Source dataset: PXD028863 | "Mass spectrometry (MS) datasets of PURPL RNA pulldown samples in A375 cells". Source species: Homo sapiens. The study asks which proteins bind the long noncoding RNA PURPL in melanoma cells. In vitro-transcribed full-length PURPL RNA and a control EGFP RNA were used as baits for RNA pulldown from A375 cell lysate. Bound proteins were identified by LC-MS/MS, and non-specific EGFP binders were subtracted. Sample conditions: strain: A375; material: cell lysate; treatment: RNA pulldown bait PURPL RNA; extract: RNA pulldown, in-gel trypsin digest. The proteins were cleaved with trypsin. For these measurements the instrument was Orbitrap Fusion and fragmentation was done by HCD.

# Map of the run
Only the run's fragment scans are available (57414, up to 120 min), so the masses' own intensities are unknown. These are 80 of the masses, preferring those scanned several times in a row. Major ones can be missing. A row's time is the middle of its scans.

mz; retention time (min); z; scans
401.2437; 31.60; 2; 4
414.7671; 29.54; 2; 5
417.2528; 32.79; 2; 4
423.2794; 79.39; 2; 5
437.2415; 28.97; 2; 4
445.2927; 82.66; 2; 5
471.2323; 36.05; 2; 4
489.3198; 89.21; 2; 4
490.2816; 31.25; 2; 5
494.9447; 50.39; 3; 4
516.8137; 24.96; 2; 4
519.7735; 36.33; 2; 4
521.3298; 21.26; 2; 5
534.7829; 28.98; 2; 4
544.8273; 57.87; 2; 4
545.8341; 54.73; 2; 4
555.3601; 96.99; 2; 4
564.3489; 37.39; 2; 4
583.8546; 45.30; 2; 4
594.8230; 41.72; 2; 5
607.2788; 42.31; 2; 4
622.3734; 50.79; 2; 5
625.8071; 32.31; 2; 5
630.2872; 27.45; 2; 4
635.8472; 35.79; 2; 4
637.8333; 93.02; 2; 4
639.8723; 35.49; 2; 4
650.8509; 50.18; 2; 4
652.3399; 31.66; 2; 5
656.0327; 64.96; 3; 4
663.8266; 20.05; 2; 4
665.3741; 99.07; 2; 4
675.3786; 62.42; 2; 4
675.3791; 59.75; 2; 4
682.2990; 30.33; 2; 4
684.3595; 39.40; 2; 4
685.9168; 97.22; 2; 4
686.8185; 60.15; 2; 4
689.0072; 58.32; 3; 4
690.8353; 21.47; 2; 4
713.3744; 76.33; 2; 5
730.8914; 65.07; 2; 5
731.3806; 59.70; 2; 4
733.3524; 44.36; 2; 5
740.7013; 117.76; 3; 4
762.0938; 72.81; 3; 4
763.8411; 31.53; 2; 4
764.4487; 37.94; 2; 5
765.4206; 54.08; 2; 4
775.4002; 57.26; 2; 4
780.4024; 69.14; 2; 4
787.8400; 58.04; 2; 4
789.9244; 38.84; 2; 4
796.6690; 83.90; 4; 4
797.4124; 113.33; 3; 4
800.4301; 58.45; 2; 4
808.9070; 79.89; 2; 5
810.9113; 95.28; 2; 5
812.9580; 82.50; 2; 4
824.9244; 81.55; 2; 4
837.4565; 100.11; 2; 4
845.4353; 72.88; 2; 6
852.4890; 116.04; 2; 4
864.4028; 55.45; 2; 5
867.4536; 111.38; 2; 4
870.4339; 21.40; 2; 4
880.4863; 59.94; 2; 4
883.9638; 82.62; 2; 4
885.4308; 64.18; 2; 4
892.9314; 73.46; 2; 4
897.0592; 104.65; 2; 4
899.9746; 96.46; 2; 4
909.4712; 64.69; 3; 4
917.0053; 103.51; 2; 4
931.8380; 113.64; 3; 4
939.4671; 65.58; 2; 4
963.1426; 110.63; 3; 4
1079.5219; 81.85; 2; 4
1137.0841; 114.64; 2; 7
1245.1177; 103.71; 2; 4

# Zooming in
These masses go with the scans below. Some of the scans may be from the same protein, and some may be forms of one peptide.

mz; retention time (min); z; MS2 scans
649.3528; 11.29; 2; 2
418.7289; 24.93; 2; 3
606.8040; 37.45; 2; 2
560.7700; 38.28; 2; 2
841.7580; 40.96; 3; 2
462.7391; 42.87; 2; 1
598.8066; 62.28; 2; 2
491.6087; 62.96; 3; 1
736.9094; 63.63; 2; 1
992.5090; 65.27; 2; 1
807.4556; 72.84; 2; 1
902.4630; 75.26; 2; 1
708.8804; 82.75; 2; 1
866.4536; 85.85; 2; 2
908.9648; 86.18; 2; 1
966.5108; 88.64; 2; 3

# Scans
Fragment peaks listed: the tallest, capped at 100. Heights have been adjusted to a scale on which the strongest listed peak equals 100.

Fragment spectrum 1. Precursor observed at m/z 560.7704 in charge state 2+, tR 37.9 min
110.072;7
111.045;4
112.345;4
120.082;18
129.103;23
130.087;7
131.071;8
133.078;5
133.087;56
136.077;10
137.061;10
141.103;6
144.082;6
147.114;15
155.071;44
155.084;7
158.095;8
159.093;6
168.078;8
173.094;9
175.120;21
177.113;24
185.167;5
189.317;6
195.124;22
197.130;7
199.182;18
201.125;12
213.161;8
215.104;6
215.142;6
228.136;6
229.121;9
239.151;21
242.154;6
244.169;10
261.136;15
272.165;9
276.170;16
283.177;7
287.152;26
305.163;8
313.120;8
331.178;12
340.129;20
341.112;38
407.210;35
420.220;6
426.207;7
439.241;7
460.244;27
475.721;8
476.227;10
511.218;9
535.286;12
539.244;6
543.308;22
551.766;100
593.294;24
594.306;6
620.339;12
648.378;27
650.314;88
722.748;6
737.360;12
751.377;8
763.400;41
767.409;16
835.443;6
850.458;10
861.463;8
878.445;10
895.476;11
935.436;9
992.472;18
Suggested sequence: QGGDLGWMTR
How sure: 0.99
Assigned peaks:
y1	175.120
y2	276.170
y3	407.210
y4	593.294
y5	650.314
y6	763.400
y8	935.436
y9	992.472
b2-H2O	168.078
b4-H2O	340.129
b4-NH3	341.112
b6-NH3	511.218
a2	158.095
p-H2O++	551.766
W immonium	159.093

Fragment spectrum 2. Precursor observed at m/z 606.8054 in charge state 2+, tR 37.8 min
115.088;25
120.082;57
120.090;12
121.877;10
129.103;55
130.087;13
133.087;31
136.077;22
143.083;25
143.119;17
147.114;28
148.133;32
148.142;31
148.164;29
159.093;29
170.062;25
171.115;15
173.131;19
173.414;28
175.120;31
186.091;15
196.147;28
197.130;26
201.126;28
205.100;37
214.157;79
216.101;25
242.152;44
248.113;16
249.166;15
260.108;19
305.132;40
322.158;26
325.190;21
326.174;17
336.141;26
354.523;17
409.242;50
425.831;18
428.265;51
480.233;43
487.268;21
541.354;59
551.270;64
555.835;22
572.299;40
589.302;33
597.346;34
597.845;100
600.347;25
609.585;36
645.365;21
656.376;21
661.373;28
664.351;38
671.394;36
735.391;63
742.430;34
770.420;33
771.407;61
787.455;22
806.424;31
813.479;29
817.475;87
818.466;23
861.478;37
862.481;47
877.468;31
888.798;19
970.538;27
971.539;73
Suggested sequence: FGMAAALAGTM(+15.99)R
How sure: 0.99
Assigned peaks:
y1	175.120
y2	322.158
y4	480.233
y5	551.270
y6	664.351
y7	735.391
y8	806.424
y9	877.468
b2	205.100
b3	336.141
y2-NH3	305.132
y5-CH4SO	487.268
y7-CH4SO	671.394
y8-CH4SO	742.430
int(LAG)	242.152
int(GMA)	260.108
F immonium	120.082

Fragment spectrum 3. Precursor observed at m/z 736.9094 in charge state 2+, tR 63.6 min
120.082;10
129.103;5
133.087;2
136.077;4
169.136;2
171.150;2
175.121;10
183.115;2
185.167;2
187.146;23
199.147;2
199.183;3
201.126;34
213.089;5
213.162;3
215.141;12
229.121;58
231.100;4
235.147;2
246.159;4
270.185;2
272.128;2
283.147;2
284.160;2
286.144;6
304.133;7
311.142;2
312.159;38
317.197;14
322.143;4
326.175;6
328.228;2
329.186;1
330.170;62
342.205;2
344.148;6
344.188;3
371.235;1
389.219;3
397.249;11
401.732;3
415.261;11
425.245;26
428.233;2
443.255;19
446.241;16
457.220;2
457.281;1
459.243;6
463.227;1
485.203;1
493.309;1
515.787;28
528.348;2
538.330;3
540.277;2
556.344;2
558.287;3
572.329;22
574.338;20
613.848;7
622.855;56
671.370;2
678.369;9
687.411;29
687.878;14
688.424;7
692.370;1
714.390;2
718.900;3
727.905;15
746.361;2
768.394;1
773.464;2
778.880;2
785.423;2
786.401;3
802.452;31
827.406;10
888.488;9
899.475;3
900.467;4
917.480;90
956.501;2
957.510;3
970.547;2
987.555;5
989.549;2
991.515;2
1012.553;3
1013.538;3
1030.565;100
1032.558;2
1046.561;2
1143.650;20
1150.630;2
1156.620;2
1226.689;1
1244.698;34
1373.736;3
Suggested sequence: SLELIQNKEPSSK
How sure: 0.90
Assigned peaks:
y8	917.480
y8++	459.243
y9	1030.565
y9++	515.787
y10	1143.650
y10++	572.329
b2	201.126
b3	330.170
b4	443.255
b5	556.344
y1-H2O	129.103
y6-H2O++	329.186
y8-H2O	899.475
y9-H2O	1012.553
y9-NH3	1013.538
b2-H2O	183.115
b3-H2O	312.159
b4-H2O	425.245
b5-H2O	538.330
a4	415.261
a5	528.348
p-H2O++	727.905
int(PSS)	272.128

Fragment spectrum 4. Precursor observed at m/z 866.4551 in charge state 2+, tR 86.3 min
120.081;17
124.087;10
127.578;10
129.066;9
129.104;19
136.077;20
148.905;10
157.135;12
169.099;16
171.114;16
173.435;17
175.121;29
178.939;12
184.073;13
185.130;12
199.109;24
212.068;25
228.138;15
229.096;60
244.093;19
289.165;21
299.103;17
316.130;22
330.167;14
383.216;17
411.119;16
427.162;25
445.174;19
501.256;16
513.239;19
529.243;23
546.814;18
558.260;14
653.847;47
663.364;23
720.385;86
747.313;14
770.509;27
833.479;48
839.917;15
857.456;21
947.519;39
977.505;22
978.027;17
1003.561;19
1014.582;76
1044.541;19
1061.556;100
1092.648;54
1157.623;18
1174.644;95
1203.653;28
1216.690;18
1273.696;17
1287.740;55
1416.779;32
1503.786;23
Suggested sequence: NNSELLNNLGNFINR
How sure: 0.99
Assigned peaks:
y1	175.121
y2	289.165
y5	663.364
y6	720.385
y7	833.479
y8	947.519
y9	1061.556
y10	1174.644
y11	1287.740
y12	1416.779
y13	1503.786
b2	229.096
b3	316.130
b4	445.174
b5	558.260
y9-NH3	1044.541
y10-NH3	1157.623
b2-NH3	212.068
b3-NH3	299.103
b4-H2O	427.162
p-H2O++	857.456
int(LG)	171.114
int(LN)	228.138
int(SEL)	330.167
F immonium	120.081

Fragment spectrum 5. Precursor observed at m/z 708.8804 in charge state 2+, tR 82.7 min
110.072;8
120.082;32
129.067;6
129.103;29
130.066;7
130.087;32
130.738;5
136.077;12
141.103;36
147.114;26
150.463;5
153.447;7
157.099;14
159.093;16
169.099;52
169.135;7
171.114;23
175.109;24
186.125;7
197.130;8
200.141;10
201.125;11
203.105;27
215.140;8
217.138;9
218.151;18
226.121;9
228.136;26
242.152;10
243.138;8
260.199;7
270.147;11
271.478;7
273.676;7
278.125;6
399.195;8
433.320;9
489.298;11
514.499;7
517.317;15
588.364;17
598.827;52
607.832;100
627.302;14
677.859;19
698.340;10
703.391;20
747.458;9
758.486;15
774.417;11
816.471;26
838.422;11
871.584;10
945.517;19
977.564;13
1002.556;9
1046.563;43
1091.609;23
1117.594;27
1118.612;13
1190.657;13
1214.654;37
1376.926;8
Suggested sequence: TTPATELDAWLAK
How sure: 0.99
Assigned peaks:
y1	147.114
y2	218.151
y4	517.317
y6	703.391
y7	816.471
y8	945.517
y9	1046.563
y10	1117.594
y11	1214.654
y11++	607.832
b2	203.105
y1-H2O	129.103
y1-NH3	130.087
y2-H2O	200.141
y2-NH3	201.125
y11-H2O++	598.827
a2	175.109
int(PA-CO)	141.103
int(PA)	169.099
int(EL-CO)	215.140
int(EL)	243.138
int(TPA)	270.147
int(PATELD)	627.302
W immonium	159.093

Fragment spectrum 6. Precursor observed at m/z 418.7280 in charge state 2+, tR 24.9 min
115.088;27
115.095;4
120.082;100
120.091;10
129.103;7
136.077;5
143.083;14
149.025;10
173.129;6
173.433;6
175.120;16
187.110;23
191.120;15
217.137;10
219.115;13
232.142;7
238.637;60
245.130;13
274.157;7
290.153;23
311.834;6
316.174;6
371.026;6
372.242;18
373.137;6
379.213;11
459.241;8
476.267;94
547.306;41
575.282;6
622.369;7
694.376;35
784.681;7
Suggested sequence: AAFAPFGR
How sure: 0.99
Assigned peaks:
y1	175.120
y2	232.142
y3	379.213
y4	476.267
y4++	238.637
y5	547.306
y5++	274.157
y6	694.376
b2	143.083
b3	290.153
y4-NH3	459.241
a2	115.088
int(AF-CO)	191.120
int(PF-CO)	217.137
int(AF)	219.115
int(PF)	245.130
F immonium	120.082

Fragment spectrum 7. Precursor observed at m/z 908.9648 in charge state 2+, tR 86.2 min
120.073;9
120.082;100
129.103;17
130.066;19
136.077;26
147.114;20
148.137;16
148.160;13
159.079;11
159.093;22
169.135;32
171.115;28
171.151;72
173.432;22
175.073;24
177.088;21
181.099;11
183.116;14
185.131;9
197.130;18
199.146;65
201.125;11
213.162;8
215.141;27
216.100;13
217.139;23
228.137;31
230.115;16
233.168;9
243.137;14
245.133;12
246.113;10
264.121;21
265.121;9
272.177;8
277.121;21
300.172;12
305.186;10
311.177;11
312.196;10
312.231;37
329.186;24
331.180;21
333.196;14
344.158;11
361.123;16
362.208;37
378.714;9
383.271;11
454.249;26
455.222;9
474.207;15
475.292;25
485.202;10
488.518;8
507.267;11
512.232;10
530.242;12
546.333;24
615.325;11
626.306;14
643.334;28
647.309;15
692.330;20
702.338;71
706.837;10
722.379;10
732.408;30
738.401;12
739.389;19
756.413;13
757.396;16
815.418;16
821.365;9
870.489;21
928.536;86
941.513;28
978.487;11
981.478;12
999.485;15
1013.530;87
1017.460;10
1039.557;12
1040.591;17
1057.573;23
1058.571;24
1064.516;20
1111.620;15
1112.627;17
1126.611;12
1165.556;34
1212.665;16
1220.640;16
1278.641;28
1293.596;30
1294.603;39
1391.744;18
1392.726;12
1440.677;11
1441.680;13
Suggested sequence: LMNDMTAVALNYGIYK
How sure: 0.90
Assigned peaks:
y1	147.114
y5	643.334
y6	757.396
y7	870.489
y8	941.513
y9	1040.591
y10	1111.620
y11	1212.665
b2	245.133
b4	474.207
y1-H2O	129.103
y5-NH3	626.306
y13-NH3	1441.680
a2	217.139
a3	331.180
Y immonium	136.077
y10 iso1	1112.627

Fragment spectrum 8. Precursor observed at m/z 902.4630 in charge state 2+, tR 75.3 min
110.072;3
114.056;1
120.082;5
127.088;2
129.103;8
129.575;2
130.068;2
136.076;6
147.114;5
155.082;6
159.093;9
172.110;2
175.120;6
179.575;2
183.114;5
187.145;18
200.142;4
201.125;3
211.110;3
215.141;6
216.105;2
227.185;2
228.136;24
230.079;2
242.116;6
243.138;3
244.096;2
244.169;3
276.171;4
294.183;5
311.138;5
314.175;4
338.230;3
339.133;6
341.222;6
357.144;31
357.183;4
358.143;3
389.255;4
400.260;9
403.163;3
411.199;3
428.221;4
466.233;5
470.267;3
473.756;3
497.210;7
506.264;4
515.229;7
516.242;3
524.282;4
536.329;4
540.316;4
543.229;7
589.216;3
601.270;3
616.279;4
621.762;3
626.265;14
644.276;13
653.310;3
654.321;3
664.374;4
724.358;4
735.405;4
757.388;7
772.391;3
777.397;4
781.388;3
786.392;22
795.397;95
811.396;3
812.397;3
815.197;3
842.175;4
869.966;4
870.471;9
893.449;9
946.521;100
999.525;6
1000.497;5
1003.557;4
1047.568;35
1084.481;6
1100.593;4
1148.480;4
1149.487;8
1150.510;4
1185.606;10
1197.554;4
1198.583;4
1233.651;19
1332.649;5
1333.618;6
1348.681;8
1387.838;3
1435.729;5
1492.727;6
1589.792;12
Suggested sequence: TLPGSDWTPNAQFITR
How sure: 0.99
Assigned peaks:
y1	175.120
y2	276.171
y3	389.255
y4	536.329
y5	664.374
y6	735.405
y8	946.521
y8++	473.756
y9	1047.568
y9++	524.282
y10	1233.651
y11	1348.681
y12	1435.729
y13	1492.727
y14	1589.792
y14++	795.397
b2	215.141
y14-H2O++	786.392
b3-H2O	294.183
a2	187.145
p-H2O++	893.449
int(PG-CO)	127.088
int(PG)	155.082
int(PGS)	242.116
int(PGSD)	357.144
int(DWT)	403.163
int(PGSDW)	543.229
int(PGSDWT)	644.276
F immonium	120.082
W immonium	159.093

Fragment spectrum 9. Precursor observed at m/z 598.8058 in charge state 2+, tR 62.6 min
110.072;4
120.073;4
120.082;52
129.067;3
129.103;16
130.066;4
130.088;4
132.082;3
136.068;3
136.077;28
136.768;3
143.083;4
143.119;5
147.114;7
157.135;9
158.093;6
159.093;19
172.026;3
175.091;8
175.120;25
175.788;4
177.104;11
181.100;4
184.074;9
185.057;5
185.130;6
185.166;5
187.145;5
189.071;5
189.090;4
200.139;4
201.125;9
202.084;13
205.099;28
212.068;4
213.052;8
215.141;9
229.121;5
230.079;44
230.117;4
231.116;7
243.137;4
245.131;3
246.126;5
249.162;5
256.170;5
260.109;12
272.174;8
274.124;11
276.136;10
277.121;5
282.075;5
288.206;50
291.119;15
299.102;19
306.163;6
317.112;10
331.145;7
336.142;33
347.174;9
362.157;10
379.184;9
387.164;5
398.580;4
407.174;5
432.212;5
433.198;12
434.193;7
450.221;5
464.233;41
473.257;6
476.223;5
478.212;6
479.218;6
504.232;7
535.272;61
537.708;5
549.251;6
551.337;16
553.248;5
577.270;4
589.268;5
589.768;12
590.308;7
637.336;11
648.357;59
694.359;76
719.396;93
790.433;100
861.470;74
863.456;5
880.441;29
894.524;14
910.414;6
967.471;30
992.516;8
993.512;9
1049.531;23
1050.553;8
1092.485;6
Relative to scan 2, the neutral mass is about 16.00 Da lighter. Recurring here: that scan's b2, b3 and y1. Shifted by that mass: that scan's y2 to 306.163, y4 to 464.233, y5 to 535.272, y6 to 648.357, y7 to 719.396.
Suggested sequence: FGMAAALAGTMR
How sure: 0.99
Assigned peaks:
y1	175.120
y2	306.163
y4	464.233
y5	535.272
y6	648.357
y7	719.396
y8	790.433
y9	861.470
y10	992.516
y11	1049.531
b2	205.099
b3	336.142
b4	407.174
b5	478.212
b6	549.251
y1-NH3	158.093
a2	177.104
a4	379.184
a5	450.221
int(AG)	129.067
int(AA)	143.083
int(AL-CO)	157.135
int(AL)	185.130
int(GM)	189.071
int(AGT)	230.117
int(AAL)	256.170
int(GMA)	260.109
int(MAA)	274.124
int(GMAA)	331.145
F immonium	120.082
y10 iso1	993.512
Probable co-eluting peptide: NDSWGSFDLR, 2+, precursor 598.78. Ions: b2 230.079, y2 288.206, b3 317.112, y5 637.336, y6 694.359, y7 880.441, y8 967.471

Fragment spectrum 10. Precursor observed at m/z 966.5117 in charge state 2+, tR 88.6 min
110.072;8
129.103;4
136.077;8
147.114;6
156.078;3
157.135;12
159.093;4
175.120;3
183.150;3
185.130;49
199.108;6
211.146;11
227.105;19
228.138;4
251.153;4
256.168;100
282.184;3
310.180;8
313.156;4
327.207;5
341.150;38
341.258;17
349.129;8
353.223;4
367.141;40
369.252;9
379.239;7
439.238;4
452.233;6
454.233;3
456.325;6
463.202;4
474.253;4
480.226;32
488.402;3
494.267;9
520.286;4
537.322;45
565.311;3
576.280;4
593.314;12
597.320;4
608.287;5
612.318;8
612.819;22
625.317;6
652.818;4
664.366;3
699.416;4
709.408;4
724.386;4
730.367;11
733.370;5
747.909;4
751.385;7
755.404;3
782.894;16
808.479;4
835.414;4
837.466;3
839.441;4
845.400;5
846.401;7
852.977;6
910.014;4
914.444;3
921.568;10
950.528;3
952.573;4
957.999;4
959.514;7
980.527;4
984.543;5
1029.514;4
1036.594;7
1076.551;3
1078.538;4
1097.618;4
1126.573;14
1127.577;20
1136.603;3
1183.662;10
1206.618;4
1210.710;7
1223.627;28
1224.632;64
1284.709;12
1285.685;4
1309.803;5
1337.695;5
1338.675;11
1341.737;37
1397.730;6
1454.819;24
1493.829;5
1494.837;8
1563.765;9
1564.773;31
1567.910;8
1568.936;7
Suggested sequence: LAALPENPPAIDWAYYK
How sure: 0.99
Assigned peaks:
y1	147.114
y2	310.180
y5	730.367
y6	845.400
y8	1029.514
y9	1126.573
y10	1223.627
y10++	612.318
y13	1563.765
b2	185.130
b3	256.168
b4	369.252
y1-H2O	129.103
a2	157.135
a4	341.258
p-NH3++	957.999
int(ALP)	282.184
int(PEN)	341.150
int(AALP)	353.223
int(PPAI)	379.239
int(LPEN)	454.233
int(PPAID)	494.267
Y immonium	136.077
W immonium	159.093

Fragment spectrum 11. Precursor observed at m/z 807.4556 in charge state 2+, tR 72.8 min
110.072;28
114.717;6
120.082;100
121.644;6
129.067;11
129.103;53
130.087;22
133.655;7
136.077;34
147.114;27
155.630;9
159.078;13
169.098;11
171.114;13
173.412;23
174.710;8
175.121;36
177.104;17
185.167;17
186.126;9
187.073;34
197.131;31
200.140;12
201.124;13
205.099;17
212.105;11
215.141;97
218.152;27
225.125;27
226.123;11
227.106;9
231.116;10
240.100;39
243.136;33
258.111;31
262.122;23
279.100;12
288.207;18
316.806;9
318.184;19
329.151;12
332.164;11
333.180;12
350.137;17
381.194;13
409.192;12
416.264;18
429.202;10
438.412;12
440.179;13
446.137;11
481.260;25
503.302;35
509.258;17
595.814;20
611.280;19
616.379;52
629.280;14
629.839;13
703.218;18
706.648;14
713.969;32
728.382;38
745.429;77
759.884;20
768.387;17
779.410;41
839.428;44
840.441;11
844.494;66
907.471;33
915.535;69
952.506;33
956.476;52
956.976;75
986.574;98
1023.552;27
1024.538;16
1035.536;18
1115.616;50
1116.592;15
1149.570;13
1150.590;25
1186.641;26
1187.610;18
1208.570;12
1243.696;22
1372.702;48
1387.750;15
Suggested sequence: EIKQEAAVELSQLR
How sure: 0.99
Assigned peaks:
y1	175.121
y2	288.207
y3	416.264
y4	503.302
y5	616.379
y6	745.429
y7	844.494
y8	915.535
y9	986.574
y10	1115.616
y11	1243.696
b2	243.136
b2-H2O	225.125
a2	215.141
int(QEA)	329.151
Probable co-eluting peptide: IGFFNQQYAEQLR, 2+, precursor 807.42. Ions: b2 171.114, b3 318.184, y6 779.410, y7 907.471, y8 1035.536, y9 1149.570

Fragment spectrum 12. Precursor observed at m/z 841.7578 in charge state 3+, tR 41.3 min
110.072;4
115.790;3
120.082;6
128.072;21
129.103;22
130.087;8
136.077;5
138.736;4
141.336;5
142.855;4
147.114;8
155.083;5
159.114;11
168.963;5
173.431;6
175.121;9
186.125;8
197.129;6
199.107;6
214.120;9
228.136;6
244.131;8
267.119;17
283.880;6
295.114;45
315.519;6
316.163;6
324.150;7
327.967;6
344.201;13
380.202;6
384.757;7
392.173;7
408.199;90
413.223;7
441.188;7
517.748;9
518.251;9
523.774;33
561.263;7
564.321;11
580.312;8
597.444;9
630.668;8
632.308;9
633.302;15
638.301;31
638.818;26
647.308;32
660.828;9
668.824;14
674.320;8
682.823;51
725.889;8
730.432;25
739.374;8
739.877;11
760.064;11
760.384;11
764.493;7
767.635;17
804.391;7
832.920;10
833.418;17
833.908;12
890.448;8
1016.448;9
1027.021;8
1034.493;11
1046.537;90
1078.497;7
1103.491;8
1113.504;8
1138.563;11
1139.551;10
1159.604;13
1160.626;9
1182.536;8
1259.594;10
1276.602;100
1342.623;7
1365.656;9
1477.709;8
Suggested sequence: not identified

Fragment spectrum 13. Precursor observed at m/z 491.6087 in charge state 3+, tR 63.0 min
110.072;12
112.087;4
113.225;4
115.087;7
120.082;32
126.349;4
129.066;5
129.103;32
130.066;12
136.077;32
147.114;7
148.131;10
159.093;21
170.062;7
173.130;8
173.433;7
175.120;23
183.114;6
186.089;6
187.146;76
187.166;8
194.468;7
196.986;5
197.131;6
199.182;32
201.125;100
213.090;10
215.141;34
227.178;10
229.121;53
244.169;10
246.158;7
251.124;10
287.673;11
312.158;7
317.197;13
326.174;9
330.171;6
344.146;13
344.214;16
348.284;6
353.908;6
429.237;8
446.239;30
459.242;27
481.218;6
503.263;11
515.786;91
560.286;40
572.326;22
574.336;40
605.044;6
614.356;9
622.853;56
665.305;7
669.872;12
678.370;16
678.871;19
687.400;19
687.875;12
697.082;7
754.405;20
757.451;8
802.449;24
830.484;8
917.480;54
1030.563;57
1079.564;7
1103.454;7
The same neutral mass as scan 3, at another charge. Shared peaks include that scan's b2, b3, y8, y8++, y9, y9++ and y10++.
Suggested sequence: SLELIQNKEPSSK
How sure: 0.90
Assigned peaks:
y1	147.114
y8	917.480
y8++	459.242
y9	1030.563
y9++	515.786
y10++	572.326
b2	201.125
b3	330.171
y1-H2O	129.103
b2-H2O	183.114
b3-H2O	312.158
a2	173.130

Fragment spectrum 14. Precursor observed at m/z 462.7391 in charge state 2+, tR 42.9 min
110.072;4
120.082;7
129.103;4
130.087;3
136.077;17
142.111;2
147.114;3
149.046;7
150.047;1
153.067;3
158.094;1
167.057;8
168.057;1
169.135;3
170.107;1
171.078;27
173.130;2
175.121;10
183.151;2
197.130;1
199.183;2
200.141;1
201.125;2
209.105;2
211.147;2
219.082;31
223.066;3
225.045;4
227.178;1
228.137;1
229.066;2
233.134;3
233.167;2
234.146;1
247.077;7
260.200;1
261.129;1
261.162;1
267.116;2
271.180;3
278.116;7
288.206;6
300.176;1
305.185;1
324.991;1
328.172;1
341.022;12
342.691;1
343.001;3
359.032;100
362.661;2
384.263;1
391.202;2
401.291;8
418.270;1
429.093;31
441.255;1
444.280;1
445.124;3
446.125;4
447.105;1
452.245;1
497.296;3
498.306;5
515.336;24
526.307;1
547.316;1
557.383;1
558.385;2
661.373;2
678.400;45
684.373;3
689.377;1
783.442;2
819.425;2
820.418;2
Suggested sequence: DMYNIIR
How sure: 0.99
Assigned peaks:
y1	175.121
y2	288.206
y3	401.291
y4	515.336
y5	678.400
b2	247.077
y1-NH3	158.094
y2-NH3	271.180
y3-NH3	384.263
y4-NH3	498.306
y5-NH3	661.373
b2-H2O	229.066
a2	219.082
int(YNI)	391.202
Y immonium	136.077

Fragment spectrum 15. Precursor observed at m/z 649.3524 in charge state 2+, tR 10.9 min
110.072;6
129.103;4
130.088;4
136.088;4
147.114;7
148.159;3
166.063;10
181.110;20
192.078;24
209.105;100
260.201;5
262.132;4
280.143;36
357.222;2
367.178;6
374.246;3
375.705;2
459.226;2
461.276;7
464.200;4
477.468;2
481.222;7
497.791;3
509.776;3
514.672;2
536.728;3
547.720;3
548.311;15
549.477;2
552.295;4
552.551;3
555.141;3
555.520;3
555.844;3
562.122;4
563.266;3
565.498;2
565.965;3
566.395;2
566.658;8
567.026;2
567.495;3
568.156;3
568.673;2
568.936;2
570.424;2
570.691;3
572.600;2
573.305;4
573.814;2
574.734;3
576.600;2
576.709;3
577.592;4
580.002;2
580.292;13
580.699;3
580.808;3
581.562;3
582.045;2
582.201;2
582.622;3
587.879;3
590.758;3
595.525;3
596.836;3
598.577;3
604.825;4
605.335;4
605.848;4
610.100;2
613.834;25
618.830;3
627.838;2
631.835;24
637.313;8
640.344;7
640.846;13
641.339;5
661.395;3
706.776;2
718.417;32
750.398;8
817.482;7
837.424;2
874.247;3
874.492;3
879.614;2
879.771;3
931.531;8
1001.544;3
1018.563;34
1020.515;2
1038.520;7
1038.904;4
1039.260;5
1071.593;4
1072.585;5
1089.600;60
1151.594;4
Suggested sequence: HAAAALAAM(+15.99)NGRK
How sure: 0.80
Assigned peaks:
y1	147.114
y10	1018.563
y10++	509.776
y11	1089.600
y12++	580.808
b2	209.105
b3	280.143
b12	1151.594
y1-H2O	129.103
y1-NH3	130.088
y10-NH3	1001.544
y11-NH3	1072.585
b3-H2O	262.132
a2	181.110
p-H2O++	640.344
p-NH3++	640.846
H immonium	110.072

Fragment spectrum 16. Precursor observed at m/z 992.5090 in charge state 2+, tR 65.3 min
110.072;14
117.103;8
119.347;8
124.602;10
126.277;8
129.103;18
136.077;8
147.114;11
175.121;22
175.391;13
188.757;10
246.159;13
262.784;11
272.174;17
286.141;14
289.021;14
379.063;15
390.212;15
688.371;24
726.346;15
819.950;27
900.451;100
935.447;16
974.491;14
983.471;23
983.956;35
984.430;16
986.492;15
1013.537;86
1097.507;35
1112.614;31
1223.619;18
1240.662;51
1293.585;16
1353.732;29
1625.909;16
Suggested sequence: EESPSTLQVLPDSESLPR
How sure: 0.99
Assigned peaks:
y1	175.121
y2	272.174
y6	688.371
y8	900.451
y9	1013.537
y10	1112.614
y11	1240.662
y12	1353.732
y15++	819.950
y11-NH3	1223.619
b7-H2O	726.346
int(PST)	286.141

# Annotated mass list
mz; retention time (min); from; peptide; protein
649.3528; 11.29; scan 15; HAAAALAAM(+15.99)NGRK (uncertain); TIA1, if the peptide is right
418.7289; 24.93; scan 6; AAFAPFGR; TIA1
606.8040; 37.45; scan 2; FGMAAALAGTM(+15.99)R; ACADVL
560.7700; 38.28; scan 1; QGGDLGWMTR; PIN4
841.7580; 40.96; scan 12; unknown; -
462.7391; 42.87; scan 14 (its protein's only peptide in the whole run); DMYNIIR; HCCS (rests on one peptide)
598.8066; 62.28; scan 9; FGMAAALAGTMR; ACADVL
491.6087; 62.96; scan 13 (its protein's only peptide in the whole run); SLELIQNKEPSSK; USP49 (rests on one peptide)
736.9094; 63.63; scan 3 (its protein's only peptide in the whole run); SLELIQNKEPSSK; USP49 (rests on one peptide)
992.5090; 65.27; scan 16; EESPSTLQVLPDSESLPR; MAGEA10
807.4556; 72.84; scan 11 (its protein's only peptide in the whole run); EIKQEAAVELSQLR; UQCRFS1P1 (rests on one peptide)
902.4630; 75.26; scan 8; TLPGSDWTPNAQFITR; MARS1
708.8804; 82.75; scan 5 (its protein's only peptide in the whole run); TTPATELDAWLAK; C11orf68 (rests on one peptide)
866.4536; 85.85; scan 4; NNSELLNNLGNFINR; MARS1
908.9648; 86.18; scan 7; LMNDMTAVALNYGIYK; HSPH1
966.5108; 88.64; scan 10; LAALPENPPAIDWAYYK; ATP5PD

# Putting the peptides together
- Scans 4 and 8: 2 peptides of Methionine--tRNA ligase, cytoplasmic (MARS1, P56192). These scans cover residues 468-483 and 642-656 of its 900 residues.